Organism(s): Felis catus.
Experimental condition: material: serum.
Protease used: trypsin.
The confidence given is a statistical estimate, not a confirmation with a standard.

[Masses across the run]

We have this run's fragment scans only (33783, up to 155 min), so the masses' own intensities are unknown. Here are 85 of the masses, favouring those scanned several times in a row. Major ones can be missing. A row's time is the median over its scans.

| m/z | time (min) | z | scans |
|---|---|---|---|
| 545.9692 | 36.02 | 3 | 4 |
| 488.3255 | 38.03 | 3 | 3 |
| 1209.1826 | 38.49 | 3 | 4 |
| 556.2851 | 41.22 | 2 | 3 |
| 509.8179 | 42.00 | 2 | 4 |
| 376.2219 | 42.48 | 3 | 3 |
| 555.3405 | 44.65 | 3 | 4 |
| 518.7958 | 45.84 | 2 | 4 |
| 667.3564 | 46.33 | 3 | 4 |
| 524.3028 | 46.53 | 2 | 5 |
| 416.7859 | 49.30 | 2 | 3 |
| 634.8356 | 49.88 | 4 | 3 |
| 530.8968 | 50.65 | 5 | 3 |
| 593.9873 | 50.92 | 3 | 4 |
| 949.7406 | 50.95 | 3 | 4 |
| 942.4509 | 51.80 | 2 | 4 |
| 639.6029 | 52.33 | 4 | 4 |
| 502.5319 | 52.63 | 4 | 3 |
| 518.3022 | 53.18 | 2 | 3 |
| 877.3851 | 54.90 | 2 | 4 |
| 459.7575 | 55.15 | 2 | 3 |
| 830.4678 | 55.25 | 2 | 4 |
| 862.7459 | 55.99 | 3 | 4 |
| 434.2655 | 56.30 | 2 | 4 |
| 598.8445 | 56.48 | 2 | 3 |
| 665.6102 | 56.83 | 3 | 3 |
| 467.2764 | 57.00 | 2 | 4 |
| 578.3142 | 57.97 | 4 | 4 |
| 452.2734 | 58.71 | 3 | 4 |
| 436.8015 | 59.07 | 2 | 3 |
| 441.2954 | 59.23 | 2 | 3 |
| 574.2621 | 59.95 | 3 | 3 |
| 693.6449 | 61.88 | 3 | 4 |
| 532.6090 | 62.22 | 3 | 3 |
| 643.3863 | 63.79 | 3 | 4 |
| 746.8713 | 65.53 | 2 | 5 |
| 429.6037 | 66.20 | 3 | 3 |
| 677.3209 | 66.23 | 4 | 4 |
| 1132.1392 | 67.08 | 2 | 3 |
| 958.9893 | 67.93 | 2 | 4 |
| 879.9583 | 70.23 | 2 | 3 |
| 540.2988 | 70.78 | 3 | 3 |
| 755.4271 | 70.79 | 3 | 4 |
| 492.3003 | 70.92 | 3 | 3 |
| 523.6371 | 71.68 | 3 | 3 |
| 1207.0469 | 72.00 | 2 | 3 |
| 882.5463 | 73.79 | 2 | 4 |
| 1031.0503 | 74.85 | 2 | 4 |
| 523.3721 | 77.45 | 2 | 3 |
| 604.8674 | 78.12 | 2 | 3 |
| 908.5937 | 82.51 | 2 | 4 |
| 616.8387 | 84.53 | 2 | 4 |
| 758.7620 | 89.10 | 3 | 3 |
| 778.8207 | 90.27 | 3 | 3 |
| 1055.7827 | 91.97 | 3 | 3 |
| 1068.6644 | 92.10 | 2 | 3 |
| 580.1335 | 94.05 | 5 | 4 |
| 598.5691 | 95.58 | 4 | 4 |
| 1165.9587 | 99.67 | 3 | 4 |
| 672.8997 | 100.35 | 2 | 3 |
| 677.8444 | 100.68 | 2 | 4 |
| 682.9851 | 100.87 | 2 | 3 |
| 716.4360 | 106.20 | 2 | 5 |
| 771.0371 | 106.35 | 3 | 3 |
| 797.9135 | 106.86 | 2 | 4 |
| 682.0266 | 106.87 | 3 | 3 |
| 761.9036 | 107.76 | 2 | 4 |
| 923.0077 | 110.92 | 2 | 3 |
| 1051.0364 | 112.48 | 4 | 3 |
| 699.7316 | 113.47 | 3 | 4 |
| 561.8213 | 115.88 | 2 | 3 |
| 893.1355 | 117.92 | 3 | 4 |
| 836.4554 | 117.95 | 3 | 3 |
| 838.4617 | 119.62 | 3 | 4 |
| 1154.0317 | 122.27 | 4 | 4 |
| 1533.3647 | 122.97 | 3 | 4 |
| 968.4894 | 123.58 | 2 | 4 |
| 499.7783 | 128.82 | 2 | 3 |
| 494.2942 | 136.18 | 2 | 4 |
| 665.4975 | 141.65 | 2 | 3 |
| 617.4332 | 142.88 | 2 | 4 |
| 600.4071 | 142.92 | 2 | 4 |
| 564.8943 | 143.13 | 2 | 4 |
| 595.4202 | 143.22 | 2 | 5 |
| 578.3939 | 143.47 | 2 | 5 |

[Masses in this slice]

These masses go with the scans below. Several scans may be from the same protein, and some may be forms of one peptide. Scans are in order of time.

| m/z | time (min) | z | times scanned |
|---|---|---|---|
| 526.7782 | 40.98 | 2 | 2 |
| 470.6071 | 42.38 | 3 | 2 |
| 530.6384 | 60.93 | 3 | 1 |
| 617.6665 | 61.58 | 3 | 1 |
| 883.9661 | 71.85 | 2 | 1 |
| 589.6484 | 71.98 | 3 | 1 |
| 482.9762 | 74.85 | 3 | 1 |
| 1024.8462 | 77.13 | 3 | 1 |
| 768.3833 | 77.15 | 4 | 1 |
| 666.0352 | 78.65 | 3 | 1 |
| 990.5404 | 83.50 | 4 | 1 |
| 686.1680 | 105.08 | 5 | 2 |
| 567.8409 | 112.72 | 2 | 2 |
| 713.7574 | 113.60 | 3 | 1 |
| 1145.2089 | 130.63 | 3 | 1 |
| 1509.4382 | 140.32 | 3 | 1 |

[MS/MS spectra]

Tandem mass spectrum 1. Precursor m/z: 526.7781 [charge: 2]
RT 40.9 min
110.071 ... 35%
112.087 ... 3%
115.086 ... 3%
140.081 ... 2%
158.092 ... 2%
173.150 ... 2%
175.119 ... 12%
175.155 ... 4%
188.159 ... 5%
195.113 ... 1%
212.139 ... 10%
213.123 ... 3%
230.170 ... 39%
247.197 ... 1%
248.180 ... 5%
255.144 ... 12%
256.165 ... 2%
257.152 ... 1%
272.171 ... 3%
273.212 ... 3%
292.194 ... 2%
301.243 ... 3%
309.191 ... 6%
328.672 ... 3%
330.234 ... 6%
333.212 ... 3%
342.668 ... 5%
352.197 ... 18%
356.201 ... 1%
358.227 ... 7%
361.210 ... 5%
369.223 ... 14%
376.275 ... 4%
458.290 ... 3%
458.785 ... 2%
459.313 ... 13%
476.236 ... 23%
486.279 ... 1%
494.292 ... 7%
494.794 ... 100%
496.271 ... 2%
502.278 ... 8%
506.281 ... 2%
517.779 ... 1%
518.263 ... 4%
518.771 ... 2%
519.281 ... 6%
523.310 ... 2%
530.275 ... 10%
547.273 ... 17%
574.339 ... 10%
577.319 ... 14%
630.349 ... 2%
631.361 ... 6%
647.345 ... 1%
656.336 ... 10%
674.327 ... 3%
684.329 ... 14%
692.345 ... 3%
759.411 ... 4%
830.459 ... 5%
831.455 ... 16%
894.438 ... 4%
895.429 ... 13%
Labelled peaks: 175.119 y1, 272.171 y2, 369.223 y3, 506.281 y4, 577.319 y5, 692.345 y6, 361.210 b1, 476.236 b2, 547.273 b3, 684.329 b4, 342.668 b4 2+, 158.092 y1-NH3, 255.144 y2-NH3, 352.197 y3-NH3, 333.212 a1, 519.281 a3, 656.336 a4, 518.263 prec-NH3 2+, 110.071 imm. H, 112.087 imm. R-NH3, 230.170 intact tag
Candidate sequences:
1) [TMT6plex]-MDAHPPR, 99%
From: Gelsolin (GSN, A0ABI7X3H6)

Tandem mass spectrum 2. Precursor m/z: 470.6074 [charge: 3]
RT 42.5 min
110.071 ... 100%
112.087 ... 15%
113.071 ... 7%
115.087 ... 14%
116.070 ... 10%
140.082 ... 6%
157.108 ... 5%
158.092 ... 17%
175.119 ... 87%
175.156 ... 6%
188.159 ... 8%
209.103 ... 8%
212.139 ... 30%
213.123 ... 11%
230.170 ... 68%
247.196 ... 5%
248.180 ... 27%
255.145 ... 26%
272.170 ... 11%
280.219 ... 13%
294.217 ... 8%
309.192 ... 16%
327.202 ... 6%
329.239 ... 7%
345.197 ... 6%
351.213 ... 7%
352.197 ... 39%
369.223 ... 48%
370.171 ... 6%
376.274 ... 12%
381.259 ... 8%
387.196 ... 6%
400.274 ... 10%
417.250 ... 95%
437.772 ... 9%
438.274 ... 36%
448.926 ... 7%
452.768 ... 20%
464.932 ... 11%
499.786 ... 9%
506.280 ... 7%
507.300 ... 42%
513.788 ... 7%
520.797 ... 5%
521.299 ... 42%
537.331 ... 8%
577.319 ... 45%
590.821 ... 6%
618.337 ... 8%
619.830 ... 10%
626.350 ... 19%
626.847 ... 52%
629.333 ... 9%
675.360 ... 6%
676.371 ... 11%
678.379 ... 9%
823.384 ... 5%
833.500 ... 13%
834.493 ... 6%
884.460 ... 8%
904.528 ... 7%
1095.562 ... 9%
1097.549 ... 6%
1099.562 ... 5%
Relative to scan 1, the neutral mass is about 357.26 Da heavier. Shared peaks include that scan's y1, y2, y3, y4 and y5. Shifted by that mass, divided by the ion's charge: that scan's b2 to 833.500 (b3 here), b3 to 904.528 (b4 here), b4 2+ to 521.299 (b5 2+ here).
Labelled peaks: 175.119 y1, 272.170 y2, 369.223 y3, 506.280 y4, 577.319 y5, 823.384 y7, 294.217 b1 2+, 833.500 b3, 417.250 b3 2+, 904.528 b4, 452.768 b4 2+, 521.299 b5 2+, 157.108 y1-H2O, 158.092 y1-NH3, 255.145 y2-NH3, 351.213 y3-H2O, 352.197 y3-NH3, 464.932 prec-NH3 3+, 209.103 int AH, 110.071 imm. H, 112.087 imm. R-NH3, 230.170 intact tag
Candidate sequences:
1) [TMT6plex]-K[TMT6plex]MDAHPPR, 99%
From: Gelsolin (GSN, A0ABI7X3H6)

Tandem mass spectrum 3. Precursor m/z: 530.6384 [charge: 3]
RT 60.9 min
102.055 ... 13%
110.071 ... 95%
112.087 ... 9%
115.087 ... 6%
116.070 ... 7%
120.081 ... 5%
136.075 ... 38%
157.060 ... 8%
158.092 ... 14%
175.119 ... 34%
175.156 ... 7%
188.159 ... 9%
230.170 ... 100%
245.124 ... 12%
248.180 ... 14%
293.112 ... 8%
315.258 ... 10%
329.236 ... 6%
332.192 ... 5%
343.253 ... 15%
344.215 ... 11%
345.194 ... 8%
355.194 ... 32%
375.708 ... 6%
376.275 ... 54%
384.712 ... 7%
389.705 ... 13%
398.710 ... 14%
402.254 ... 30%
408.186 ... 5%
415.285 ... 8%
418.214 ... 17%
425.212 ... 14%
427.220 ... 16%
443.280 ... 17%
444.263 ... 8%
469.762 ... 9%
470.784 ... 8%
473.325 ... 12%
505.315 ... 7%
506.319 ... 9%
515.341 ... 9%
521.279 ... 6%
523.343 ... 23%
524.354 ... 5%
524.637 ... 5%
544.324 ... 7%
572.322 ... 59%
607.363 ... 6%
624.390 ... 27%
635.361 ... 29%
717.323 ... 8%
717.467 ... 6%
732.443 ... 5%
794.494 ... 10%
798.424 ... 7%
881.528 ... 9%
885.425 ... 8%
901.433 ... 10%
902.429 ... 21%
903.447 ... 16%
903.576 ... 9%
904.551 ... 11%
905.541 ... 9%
Labelled peaks: 376.275 y1, 523.343 y2, 624.390 y3, 794.494 y5, 881.528 y6, 344.215 b1, 443.280 b2, 572.322 b3, 355.194 b4 2+, 398.710 b5 2+, 427.220 b6 2+, 506.319 y2-NH3, 607.363 y3-NH3, 389.705 b5-H2O 2+, 418.214 b6-H2O 2+, 415.285 a2, 544.324 a3, 524.637 prec-H2O 3+, 102.055 imm. E, 110.071 imm. H, 120.081 imm. F, 230.170 intact tag
Candidate sequences:
1) [TMT6plex]-NVEHSGLTFK[TMT6plex], 99%
From: Ig-like domain-containing protein (A0ABI7Y275)

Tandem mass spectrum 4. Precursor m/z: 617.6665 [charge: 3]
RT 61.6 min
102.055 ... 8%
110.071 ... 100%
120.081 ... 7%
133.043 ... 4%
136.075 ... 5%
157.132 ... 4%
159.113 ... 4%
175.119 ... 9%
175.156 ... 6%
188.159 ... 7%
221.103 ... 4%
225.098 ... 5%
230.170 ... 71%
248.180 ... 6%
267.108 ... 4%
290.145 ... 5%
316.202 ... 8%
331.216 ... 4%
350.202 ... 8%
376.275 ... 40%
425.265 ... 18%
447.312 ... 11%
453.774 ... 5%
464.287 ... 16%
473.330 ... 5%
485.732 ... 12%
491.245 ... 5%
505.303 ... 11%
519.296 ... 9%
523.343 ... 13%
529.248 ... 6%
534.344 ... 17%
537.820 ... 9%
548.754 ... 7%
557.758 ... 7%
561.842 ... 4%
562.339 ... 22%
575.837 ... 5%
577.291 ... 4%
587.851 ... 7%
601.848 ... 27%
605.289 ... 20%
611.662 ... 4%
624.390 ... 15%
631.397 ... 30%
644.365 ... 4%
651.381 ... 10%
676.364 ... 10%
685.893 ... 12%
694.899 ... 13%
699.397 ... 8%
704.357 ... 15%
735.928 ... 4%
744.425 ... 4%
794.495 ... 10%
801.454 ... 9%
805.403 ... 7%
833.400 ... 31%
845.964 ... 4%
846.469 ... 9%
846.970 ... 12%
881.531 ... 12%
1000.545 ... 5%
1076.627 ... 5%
Compared with scan 3, this peptide measures about 261.08 Da heavier. The peaks in common include that scan's y1, y2, y3, y5 and y6. Shifted by that mass, divided by the ion's charge: scan 3's b1 to 605.289 (b3 here), b2 to 704.357 (b4 here), b3 to 833.400 (b5 here), b4 2+ to 485.732 (b6 2+ here), b5 2+ to 529.248 (b7 2+ here).
Labelled peaks: 376.275 y1, 523.343 y2, 624.390 y3, 794.495 y5, 881.531 y6, 331.216 b1, 491.245 b2, 605.289 b3, 704.357 b4, 833.400 b5, 485.732 b6 2+, 529.248 b7 2+, 557.758 b8 2+, 548.754 b8-H2O 2+, 577.291 a3, 676.364 a4, 805.403 a5, 611.662 prec-H2O 3+, 225.098 int HS, 267.108 int EH, 102.055 imm. E, 110.071 imm. H, 120.081 imm. F, 133.043 imm. C(cam), 230.170 intact tag
Candidate sequences:
1) [TMT6plex]-TC[Carbamidomethyl]NVEHSGLTFK[TMT6plex], 99%
From: Ig-like domain-containing protein (A0ABI7Y275)

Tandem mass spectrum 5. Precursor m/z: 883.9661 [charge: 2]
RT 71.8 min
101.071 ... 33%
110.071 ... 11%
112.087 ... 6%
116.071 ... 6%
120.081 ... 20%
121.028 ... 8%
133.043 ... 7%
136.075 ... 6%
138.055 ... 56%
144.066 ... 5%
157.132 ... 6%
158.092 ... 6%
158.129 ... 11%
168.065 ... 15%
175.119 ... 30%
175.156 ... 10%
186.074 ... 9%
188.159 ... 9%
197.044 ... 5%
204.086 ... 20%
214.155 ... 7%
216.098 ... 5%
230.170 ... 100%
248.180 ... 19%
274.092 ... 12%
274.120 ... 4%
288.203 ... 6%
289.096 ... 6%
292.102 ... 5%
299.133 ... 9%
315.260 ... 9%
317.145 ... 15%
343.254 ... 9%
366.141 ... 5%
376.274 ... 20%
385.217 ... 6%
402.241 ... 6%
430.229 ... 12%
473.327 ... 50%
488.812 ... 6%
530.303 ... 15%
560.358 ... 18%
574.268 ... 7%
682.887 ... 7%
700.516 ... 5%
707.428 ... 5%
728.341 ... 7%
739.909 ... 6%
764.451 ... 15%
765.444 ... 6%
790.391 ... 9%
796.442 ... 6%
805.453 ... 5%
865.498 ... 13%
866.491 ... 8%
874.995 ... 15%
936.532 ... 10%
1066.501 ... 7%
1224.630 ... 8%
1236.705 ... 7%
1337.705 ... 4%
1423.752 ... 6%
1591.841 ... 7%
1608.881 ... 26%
Labelled peaks: 376.274 y1, 473.327 y2, 560.358 y3, 707.428 y4, 764.451 y5, 865.498 y6, 936.532 y7, 1224.630 y9, 1337.705 y10, 317.145 b3, 430.229 b4, 299.133 b3-H2O, 101.071 imm. Q, 120.081 imm. F, 133.043 imm. C(cam), 230.170 intact tag
Candidate sequences:
1) TSQLLC[Carbamidomethyl]QATGFSPK[TMT6plex], 99%
From: Ig-like domain-containing protein (A0ABI7Y275)

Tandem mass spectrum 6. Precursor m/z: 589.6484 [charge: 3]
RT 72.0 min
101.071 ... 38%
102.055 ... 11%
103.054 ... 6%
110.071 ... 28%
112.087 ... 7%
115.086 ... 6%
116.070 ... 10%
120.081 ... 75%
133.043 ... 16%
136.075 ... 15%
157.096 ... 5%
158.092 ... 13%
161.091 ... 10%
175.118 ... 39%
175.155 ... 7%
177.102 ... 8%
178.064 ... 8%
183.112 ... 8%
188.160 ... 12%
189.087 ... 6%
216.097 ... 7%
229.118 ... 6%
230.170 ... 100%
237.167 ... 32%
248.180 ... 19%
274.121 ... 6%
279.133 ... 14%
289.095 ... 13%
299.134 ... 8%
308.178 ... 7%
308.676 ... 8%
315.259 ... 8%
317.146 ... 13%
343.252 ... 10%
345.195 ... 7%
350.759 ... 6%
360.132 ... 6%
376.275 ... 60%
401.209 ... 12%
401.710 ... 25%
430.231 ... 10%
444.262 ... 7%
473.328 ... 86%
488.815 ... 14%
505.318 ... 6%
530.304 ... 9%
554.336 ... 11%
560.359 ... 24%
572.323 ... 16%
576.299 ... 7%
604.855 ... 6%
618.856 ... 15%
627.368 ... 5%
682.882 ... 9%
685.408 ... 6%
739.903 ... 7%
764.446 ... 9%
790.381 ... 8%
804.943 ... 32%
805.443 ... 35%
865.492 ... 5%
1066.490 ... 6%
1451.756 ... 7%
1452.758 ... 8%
Same neutral mass as scan 5, in a different charge state and at about the same time. The peaks in common include scan 5's b3, b4, y1, y2, y3, y5 and y6.
Labelled peaks: 376.275 y1, 473.328 y2, 237.167 y2 2+, 560.359 y3, 764.446 y5, 865.492 y6, 189.087 b2, 317.146 b3, 430.231 b4, 299.134 b3-H2O, 161.091 a2, 360.132 int C[Carbamidomethyl]QA, 101.071 imm. Q, 120.081 imm. F, 133.043 imm. C(cam), 230.170 intact tag
Candidate sequences:
1) TSQLLC[Carbamidomethyl]QATGFSPK[TMT6plex], 99%
From: Ig-like domain-containing protein (A0ABI7Y275)

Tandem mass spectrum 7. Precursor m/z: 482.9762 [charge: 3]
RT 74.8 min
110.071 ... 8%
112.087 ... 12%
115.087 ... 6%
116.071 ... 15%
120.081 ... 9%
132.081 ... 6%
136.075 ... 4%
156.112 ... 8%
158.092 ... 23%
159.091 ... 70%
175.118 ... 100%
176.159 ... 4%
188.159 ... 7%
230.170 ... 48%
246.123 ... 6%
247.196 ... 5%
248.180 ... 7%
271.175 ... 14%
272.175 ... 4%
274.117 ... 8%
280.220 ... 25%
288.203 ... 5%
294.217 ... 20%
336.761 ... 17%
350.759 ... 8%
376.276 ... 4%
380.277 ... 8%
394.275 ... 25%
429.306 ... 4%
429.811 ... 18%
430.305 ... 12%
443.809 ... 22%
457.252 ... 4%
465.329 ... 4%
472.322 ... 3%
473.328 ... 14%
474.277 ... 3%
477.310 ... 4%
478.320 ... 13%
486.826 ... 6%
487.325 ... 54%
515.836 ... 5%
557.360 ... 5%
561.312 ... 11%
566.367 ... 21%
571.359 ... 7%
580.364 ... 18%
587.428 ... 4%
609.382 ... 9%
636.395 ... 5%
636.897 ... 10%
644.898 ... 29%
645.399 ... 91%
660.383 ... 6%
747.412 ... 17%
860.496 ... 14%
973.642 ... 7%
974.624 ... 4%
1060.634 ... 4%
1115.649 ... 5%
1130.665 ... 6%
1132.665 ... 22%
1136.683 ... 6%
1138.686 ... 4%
Labelled peaks: 175.118 y1, 288.203 y2, 474.277 y3, 561.312 y4, 660.383 y5, 747.412 y6, 860.496 y7, 587.428 b1, 294.217 b1 2+, 350.759 b2 2+, 394.275 b3 2+, 443.809 b4 2+, 973.642 b5, 487.325 b5 2+, 580.364 b6 2+, 158.092 y1-NH3, 271.175 y2-NH3, 457.252 y3-NH3, 478.320 b5-H2O 2+, 571.359 b6-H2O 2+, 246.123 int SW-CO, 274.117 int SW, 112.087 imm. R-NH3, 159.091 imm. W, 230.170 intact tag
Candidate sequences:
1) [TMT6plex]-K[TMT6plex]ISVSWLR, 99%
From: Ig-like domain-containing protein (A0ABI7Y275)

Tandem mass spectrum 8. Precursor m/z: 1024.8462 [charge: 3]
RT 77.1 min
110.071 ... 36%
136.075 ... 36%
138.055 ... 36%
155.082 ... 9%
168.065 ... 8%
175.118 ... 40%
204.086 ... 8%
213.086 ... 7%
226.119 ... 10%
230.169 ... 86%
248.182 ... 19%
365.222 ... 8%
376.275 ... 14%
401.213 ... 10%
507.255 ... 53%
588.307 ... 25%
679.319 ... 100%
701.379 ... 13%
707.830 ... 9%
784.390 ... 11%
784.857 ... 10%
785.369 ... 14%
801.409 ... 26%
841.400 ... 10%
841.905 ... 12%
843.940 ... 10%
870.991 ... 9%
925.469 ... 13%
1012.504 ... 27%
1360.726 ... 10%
Labelled peaks: 175.118 y1, 588.307 y5, 925.469 y8, 1012.504 y9, 801.409 b4, 401.213 b4 2+, 507.255 b6 2+, 679.319 b9 2+, 707.830 b10 2+, 784.857 b12 2+, 841.400 b13 2+, 784.390 b4-NH3, 155.082 int GP, 213.086 int DP, 110.071 imm. H, 136.075 imm. Y, 230.169 intact tag, 841.905 b13 2+ M+1
Candidate sequences:
1) [TMT6plex]-NWRDPDQTDGPGLTYLSSHIANVER picked at isotope +2, 90%
From: Gelsolin (GSN, A0ABI7X3H6)

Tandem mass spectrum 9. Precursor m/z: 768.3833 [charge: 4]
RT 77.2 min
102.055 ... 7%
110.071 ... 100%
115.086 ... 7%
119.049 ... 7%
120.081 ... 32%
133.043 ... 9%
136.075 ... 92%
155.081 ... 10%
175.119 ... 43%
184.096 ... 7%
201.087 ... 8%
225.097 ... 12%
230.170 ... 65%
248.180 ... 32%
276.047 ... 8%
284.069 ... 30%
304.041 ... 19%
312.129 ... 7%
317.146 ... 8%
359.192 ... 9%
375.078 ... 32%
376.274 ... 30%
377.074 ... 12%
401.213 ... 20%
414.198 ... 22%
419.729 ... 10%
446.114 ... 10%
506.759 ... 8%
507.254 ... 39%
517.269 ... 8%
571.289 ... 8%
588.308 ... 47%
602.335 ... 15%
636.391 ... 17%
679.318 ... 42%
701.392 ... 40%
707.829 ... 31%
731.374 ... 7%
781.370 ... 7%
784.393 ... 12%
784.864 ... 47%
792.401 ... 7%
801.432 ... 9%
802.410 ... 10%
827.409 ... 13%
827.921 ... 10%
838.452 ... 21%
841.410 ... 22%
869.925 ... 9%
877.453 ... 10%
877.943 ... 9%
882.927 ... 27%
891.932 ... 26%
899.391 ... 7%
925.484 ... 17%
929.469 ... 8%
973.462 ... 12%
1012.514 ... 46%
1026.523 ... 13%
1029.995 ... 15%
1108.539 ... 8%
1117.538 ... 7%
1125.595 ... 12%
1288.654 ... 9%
Labelled peaks: 175.119 y1, 517.269 y4, 588.308 y5, 701.392 y6, 838.452 y7, 419.729 y7 2+, 925.484 y8, 1012.514 y9, 506.759 y9 2+, 1125.595 y10, 1288.654 y11, 401.213 b4 2+, 507.254 b6 2+, 679.318 b9 2+, 707.829 b10 2+, 784.864 b12 2+, 841.410 b13 2+, 891.932 b14 2+, 973.462 b15 2+, 1029.995 b16 2+, 784.393 b4-NH3, 882.927 b14-H2O 2+, 155.081 int GP, 225.097 int SH, 312.129 int SSH, 414.198 int ANVE, 102.055 imm. E, 110.071 imm. H, 136.075 imm. Y, 230.170 intact tag
Candidate sequences:
1) [TMT6plex]-NWRDPDQTDGPGLTYLSSHIANVER, 99%
From: Gelsolin (GSN, A0ABI7X3H6)

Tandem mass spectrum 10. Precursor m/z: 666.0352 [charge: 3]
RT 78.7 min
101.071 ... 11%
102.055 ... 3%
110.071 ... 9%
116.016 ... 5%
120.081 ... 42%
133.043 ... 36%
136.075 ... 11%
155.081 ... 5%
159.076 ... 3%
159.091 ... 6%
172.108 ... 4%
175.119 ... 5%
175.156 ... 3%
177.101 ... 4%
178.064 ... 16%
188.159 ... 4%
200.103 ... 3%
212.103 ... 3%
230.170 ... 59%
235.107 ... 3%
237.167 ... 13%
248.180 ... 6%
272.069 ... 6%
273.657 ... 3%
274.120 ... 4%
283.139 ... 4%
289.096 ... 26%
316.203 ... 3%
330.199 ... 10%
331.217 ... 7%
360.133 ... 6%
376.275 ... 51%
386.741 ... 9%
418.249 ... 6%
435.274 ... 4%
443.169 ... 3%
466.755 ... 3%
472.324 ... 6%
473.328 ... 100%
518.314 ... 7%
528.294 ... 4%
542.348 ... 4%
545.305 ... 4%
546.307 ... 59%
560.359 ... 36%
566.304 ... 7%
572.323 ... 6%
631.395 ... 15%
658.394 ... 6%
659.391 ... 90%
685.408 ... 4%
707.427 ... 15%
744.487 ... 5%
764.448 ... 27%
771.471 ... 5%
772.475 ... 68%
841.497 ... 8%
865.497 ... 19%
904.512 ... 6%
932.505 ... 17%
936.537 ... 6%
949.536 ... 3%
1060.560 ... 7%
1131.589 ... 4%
Against scan 6, the neutral mass is about 229.16 Da heavier. Recurring here: that scan's y1, y2, y2 2+, y3, y5 and y6. Moved by the same mass: that scan's b2 to 418.249, b3 to 546.307, b4 to 659.391.
Labelled peaks: 376.275 y1, 473.328 y2, 237.167 y2 2+, 560.359 y3, 707.427 y4, 764.448 y5, 865.497 y6, 936.537 y7, 331.217 b1, 418.249 b2, 546.307 b3, 659.391 b4, 772.475 b5, 932.505 b6, 1060.560 b7, 542.348 y3-H2O, 528.294 b3-H2O, 518.314 a3, 631.395 a4, 904.512 a6, 159.076 int TG, 172.108 int QA-CO, 200.103 int QA, 235.107 int FS, 274.120 int LC[Carbamidomethyl], 289.096 int C[Carbamidomethyl]Q, 360.133 int C[Carbamidomethyl]QA, 101.071 imm. Q, 120.081 imm. F, 133.043 imm. C(cam), 230.170 intact tag
Candidate sequences:
1) [TMT6plex]-TSQLLC[Carbamidomethyl]QATGFSPK[TMT6plex], 99%
From: Ig-like domain-containing protein (A0ABI7Y275)

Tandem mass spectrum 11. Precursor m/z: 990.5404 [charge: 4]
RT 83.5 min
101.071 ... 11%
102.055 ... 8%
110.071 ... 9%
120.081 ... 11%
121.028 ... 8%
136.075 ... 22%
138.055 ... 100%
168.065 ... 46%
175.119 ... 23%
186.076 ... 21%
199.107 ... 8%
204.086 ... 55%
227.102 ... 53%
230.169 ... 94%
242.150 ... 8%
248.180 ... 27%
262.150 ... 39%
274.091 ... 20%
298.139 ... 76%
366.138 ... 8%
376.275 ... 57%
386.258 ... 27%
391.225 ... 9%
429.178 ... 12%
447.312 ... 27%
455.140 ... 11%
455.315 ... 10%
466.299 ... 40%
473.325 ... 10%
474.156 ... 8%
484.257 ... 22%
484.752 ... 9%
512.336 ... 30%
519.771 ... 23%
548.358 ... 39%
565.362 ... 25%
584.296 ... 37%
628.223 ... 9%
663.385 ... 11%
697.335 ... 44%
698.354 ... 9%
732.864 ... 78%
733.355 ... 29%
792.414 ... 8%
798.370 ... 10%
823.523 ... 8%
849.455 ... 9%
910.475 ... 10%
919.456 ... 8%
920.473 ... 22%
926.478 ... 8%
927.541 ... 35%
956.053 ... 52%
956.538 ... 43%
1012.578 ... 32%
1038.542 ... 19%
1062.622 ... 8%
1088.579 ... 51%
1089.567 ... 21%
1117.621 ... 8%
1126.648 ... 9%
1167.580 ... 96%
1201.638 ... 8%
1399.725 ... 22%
Labelled peaks: 376.275 y1, 447.312 y2, 548.358 y3, 663.385 y4, 920.473 y7, 1088.579 y9, 927.541 y14 2+, 956.053 y15 2+, 1012.578 y16 2+, 849.455 y29 4+, 466.299 b2, 565.362 b3, 391.225 b5 2+, 910.475 b6, 484.257 b7 2+, 1038.542 b8, 519.771 b8 2+, 1167.580 b9, 584.296 b9 2+, 697.335 b11 2+, 732.864 b12 2+, 798.370 b13 2+, 199.107 int PT, 227.102 int EP, 242.150 int LQ, 298.139 int AEP, 429.178 int PEAM, 455.315 int PK[TMT6plex], 512.336 int GPK[TMT6plex], 101.071 imm. Q, 102.055 imm. E, 110.071 imm. H, 230.169 intact tag
Candidate sequences:
1) [TMT6plex]-VHVSEEGAEPEAMLQVLGPK[TMT6plex]PTLPAGAEDTAK[TMT6plex], 99%
From: Gelsolin (GSN, A0ABI7X3H6)

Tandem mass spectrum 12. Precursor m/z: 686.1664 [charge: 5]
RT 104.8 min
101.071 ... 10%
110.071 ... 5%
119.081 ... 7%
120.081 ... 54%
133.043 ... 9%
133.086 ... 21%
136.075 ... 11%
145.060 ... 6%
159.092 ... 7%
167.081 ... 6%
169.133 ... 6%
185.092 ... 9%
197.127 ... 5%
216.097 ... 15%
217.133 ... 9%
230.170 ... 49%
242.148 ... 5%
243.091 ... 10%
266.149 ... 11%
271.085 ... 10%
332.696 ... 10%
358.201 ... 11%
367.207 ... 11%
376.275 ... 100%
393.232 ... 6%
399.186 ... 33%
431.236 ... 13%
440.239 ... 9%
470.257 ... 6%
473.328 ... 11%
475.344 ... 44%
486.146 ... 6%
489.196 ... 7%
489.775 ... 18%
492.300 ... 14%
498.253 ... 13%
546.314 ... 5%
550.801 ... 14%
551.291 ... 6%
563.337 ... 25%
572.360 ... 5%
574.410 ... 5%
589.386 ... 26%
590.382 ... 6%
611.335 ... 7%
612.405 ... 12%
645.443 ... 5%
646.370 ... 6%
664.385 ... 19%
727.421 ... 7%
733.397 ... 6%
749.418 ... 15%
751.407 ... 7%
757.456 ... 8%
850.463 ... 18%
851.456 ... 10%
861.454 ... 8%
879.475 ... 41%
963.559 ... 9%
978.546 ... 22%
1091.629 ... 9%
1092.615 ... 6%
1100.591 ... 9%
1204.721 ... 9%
Labelled peaks: 376.275 y1, 475.344 y2, 589.386 y3, 749.418 y4, 850.463 y5, 393.232 b1, 492.300 b2, 563.337 b3, 664.385 b4, 879.475 b6, 978.546 b7, 1091.629 b8, 1204.721 b9, 572.360 y3-NH3, 1092.615 y7-H2O, 646.370 b4-H2O, 145.060 int GS, 167.081 int PS-H2O, 185.092 int PS, 216.097 int SQ, 242.148 int LQ, 399.186 int PSVD, 498.253 int PSVDV, 611.335 int PSVDVL, 101.071 imm. Q, 120.081 imm. F, 133.043 imm. C(cam), 136.075 imm. Y, 230.170 intact tag
Candidate sequences:
1) [TMT6plex]-YVATSQVLLPSVDVLQGSDDFLTC[Carbamidomethyl]NVK[TMT6plex], 99%
From: Ig-like domain-containing protein (A0ABI7Y275)

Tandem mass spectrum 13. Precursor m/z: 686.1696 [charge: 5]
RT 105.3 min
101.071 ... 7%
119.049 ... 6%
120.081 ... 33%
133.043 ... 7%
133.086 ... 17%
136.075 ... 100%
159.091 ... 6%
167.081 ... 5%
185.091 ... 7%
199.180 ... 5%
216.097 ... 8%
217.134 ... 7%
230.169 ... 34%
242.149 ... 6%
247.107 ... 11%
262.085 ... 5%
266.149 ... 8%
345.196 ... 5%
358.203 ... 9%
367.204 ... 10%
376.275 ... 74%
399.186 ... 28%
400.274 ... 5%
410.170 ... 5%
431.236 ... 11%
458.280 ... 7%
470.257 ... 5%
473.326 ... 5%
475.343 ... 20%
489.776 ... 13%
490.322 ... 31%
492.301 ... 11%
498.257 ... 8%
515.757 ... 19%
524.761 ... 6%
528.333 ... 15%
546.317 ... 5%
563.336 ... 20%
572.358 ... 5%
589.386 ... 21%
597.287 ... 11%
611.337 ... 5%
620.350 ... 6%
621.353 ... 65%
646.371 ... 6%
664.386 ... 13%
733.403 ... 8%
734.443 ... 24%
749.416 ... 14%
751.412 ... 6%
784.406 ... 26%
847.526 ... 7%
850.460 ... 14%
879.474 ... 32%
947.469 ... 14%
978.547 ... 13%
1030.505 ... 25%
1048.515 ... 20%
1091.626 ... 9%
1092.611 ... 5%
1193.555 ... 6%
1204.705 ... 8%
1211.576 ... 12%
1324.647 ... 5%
The same precursor as scan 12. The peaks in common include scan 12's b7, b8, b9, y1, y2, y3, y4 and y5.
Labelled peaks: 376.275 y1, 475.343 y2, 589.386 y3, 749.416 y4, 850.460 y5, 492.301 b2, 563.336 b3, 664.386 b4, 751.412 b5, 879.474 b6, 978.547 b7, 1091.626 b8, 1204.705 b9, 572.358 y3-NH3, 1092.611 y7-H2O, 646.371 b4-H2O, 733.403 b5-H2O, 167.081 int PS-H2O, 185.091 int PS, 216.097 int SQ, 242.149 int LQ, 262.085 int TC[Carbamidomethyl], 399.186 int PSVD, 498.257 int PSVDV, 611.337 int PSVDVL, 101.071 imm. Q, 120.081 imm. F, 133.043 imm. C(cam), 136.075 imm. Y, 230.169 intact tag
Candidate sequences:
1) [TMT6plex]-YVATSQVLLPSVDVLQGSDDFLTC[Carbamidomethyl]NVK[TMT6plex], 99%
From: Ig-like domain-containing protein (A0ABI7Y275)

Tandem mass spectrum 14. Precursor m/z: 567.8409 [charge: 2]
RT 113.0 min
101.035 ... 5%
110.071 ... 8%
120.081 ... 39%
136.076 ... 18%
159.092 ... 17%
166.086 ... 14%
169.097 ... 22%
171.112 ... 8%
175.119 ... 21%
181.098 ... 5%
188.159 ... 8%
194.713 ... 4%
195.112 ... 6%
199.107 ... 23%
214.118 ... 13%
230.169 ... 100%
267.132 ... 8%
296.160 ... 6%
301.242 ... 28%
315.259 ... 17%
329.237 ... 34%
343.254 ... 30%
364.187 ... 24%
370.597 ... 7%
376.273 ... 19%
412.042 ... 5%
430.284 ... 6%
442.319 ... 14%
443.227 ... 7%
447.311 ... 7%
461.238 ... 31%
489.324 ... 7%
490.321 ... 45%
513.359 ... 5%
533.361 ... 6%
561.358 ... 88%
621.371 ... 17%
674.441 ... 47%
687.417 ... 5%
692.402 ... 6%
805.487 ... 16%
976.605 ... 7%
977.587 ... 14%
Labelled peaks: 166.086 y1, 267.132 y2, 364.187 y3, 461.238 y4, 343.254 b1, 490.321 b2, 561.358 b3, 674.441 b4, 443.227 y4-H2O, 315.259 a1, 533.361 a3, 171.112 int PT-CO, 181.098 int PT-H2O, 195.112 int PP, 199.107 int PT, 296.160 int PPT, 120.081 imm. F, 230.169 intact tag
Candidate sequences:
1) [TMT6plex]-IFAIPPTF, 99%
From: Ig-like domain-containing protein (A0ABI7Y275)

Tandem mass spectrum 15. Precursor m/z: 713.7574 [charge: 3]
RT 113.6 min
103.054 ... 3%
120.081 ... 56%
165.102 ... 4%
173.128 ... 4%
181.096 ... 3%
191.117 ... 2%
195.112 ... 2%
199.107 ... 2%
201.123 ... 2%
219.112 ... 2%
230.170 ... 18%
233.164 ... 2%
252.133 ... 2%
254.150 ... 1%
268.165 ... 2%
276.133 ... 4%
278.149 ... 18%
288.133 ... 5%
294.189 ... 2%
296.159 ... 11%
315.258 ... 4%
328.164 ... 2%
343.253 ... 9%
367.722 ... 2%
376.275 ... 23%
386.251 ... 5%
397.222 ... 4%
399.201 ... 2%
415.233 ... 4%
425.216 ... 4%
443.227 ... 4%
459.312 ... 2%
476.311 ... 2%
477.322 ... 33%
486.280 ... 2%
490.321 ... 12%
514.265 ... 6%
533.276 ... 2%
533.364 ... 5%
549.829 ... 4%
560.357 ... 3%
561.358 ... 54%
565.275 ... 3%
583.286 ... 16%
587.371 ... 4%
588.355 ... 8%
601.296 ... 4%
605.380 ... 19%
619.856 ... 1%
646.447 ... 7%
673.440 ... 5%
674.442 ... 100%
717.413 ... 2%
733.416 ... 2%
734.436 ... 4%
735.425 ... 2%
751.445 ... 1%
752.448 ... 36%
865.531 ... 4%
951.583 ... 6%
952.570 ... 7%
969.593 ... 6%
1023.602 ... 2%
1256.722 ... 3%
Against scan 14, this peptide measures about 1004.58 Da heavier. Recurring here: scan 14's b1, b2, b3 and b4.
Labelled peaks: 376.275 y1, 477.322 y2, 605.380 y3, 752.448 y4, 865.531 y5, 952.570 y6, 1023.602 y7, 733.416 y11 2+, 343.253 b1, 490.321 b2, 561.358 b3, 674.442 b4, 969.593 b7, 459.312 y2-H2O, 587.371 y3-H2O, 588.355 y3-NH3, 294.189 y3-H2O 2+, 734.436 y4-H2O, 735.425 y4-NH3, 367.722 y4-H2O 2+, 951.583 b7-H2O, 1256.722 b10-H2O, 315.258 a1, 533.364 a3, 646.447 a4, 173.128 int SI-CO, 181.096 int PT-H2O, 191.117 int FA-CO, 195.112 int PP, 199.107 int PT, 201.123 int SI, 219.112 int FA, 276.133 int FQ, 278.149 int PPT-H2O, 296.159 int PPT, 443.227 int PPTF, 514.265 int PPTFA, 601.296 int PPTFAS, 120.081 imm. F, 230.170 intact tag
Candidate sequences:
1) [TMT6plex]-IFAIPPTFASIFQTK[TMT6plex], 99%
From: Ig-like domain-containing protein (A0ABI7Y275)

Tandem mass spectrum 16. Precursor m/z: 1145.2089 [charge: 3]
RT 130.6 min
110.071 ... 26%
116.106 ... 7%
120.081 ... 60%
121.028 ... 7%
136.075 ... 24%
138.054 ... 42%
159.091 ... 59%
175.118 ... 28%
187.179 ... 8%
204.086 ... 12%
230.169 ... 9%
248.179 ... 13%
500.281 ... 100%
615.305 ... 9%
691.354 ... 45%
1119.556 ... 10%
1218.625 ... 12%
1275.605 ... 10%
Labelled peaks: 175.118 y1, 500.281 y4, 615.305 y5, 691.354 b4, 1119.556 b8, 1218.625 b9, 120.081 imm. F, 136.075 imm. Y, 159.091 imm. W, 230.169 intact tag
Candidate sequences:
1) [TMT6plex]-QGFEPPSFVGWFLGWDDSYWSVDPLDR picked at isotope +2, 60%
From: Gelsolin (GSN, A0ABI7X3H6), if the peptide is right

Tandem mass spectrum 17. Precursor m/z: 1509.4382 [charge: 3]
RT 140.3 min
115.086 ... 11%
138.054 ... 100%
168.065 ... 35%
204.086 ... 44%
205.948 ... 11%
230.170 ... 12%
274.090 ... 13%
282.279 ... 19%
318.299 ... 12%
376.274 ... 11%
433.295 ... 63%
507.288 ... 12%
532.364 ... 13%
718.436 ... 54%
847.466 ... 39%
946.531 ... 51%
Labelled peaks: 376.274 y1, 433.295 y2, 532.364 y3, 718.436 b4, 847.466 b5, 946.531 b6, 230.170 intact tag
Candidate sequences:
1) [TMT6plex]-FVIEEVPGELMQEDLATDDVMLLDTWDQVFVWVGK[TMT6plex] picked at isotope +1, 60%
From: Gelsolin (GSN, A0ABI7X3H6), if the peptide is right

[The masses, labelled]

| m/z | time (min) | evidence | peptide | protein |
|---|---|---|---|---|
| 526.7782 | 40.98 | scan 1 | [TMT6plex]-MDAHPPR | GSN |
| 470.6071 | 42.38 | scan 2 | [TMT6plex]-K[TMT6plex]MDAHPPR | GSN |
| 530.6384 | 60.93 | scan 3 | [TMT6plex]-NVEHSGLTFK[TMT6plex] | Ig-like domain-containing protein (A0ABI7Y275) |
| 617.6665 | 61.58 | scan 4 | [TMT6plex]-TC[Carbamidomethyl]NVEHSGLTFK[TMT6plex] | Ig-like domain-containing protein (A0ABI7Y275) |
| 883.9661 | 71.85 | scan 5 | TSQLLC[Carbamidomethyl]QATGFSPK[TMT6plex] | Ig-like domain-containing protein (A0ABI7Y275) |
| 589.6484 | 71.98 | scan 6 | TSQLLC[Carbamidomethyl]QATGFSPK[TMT6plex] | Ig-like domain-containing protein (A0ABI7Y275) |
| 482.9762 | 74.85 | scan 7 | [TMT6plex]-K[TMT6plex]ISVSWLR | Ig-like domain-containing protein (A0ABI7Y275) |
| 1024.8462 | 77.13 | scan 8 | [TMT6plex]-NWRDPDQTDGPGLTYLSSHIANVER picked at isotope +2 | GSN |
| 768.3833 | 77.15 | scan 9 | [TMT6plex]-NWRDPDQTDGPGLTYLSSHIANVER | GSN |
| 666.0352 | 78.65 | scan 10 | [TMT6plex]-TSQLLC[Carbamidomethyl]QATGFSPK[TMT6plex] | Ig-like domain-containing protein (A0ABI7Y275) |
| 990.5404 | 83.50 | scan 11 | [TMT6plex]-VHVSEEGAEPEAMLQVLGPK[TMT6plex]PTLPAGAEDTAK[TMT6plex] | GSN |
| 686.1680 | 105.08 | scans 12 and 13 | [TMT6plex]-YVATSQVLLPSVDVLQGSDDFLTC[Carbamidomethyl]NVK[TMT6plex] | Ig-like domain-containing protein (A0ABI7Y275) |
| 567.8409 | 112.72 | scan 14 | [TMT6plex]-IFAIPPTF | Ig-like domain-containing protein (A0ABI7Y275) |
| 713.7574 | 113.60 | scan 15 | [TMT6plex]-IFAIPPTFASIFQTK[TMT6plex] | Ig-like domain-containing protein (A0ABI7Y275) |
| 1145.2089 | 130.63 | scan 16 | [TMT6plex]-QGFEPPSFVGWFLGWDDSYWSVDPLDR picked at isotope +2 (uncertain) | GSN, if the peptide is right |
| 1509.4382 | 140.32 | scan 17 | [TMT6plex]-FVIEEVPGELMQEDLATDDVMLLDTWDQVFVWVGK[TMT6plex] picked at isotope +1 (uncertain) | GSN, if the peptide is right |

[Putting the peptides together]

- Scans 1, 2, 8, 9 and 11: 4 peptides of Gelsolin (GSN, A0ABI7X3H6). These scans cover residues 267-298, 404-428 and 670-677 of its 791 residues. Scans 16 and 17 may belong here too.
- Scans 3, 4, 5, 6, 7, 10, 12, 13, 14 and 15: 7 peptides of Ig-like domain-containing protein (A0ABI7Y275). These scans cover residues 42-68, 107-128, 174-185 and 202-216 of its 256 residues.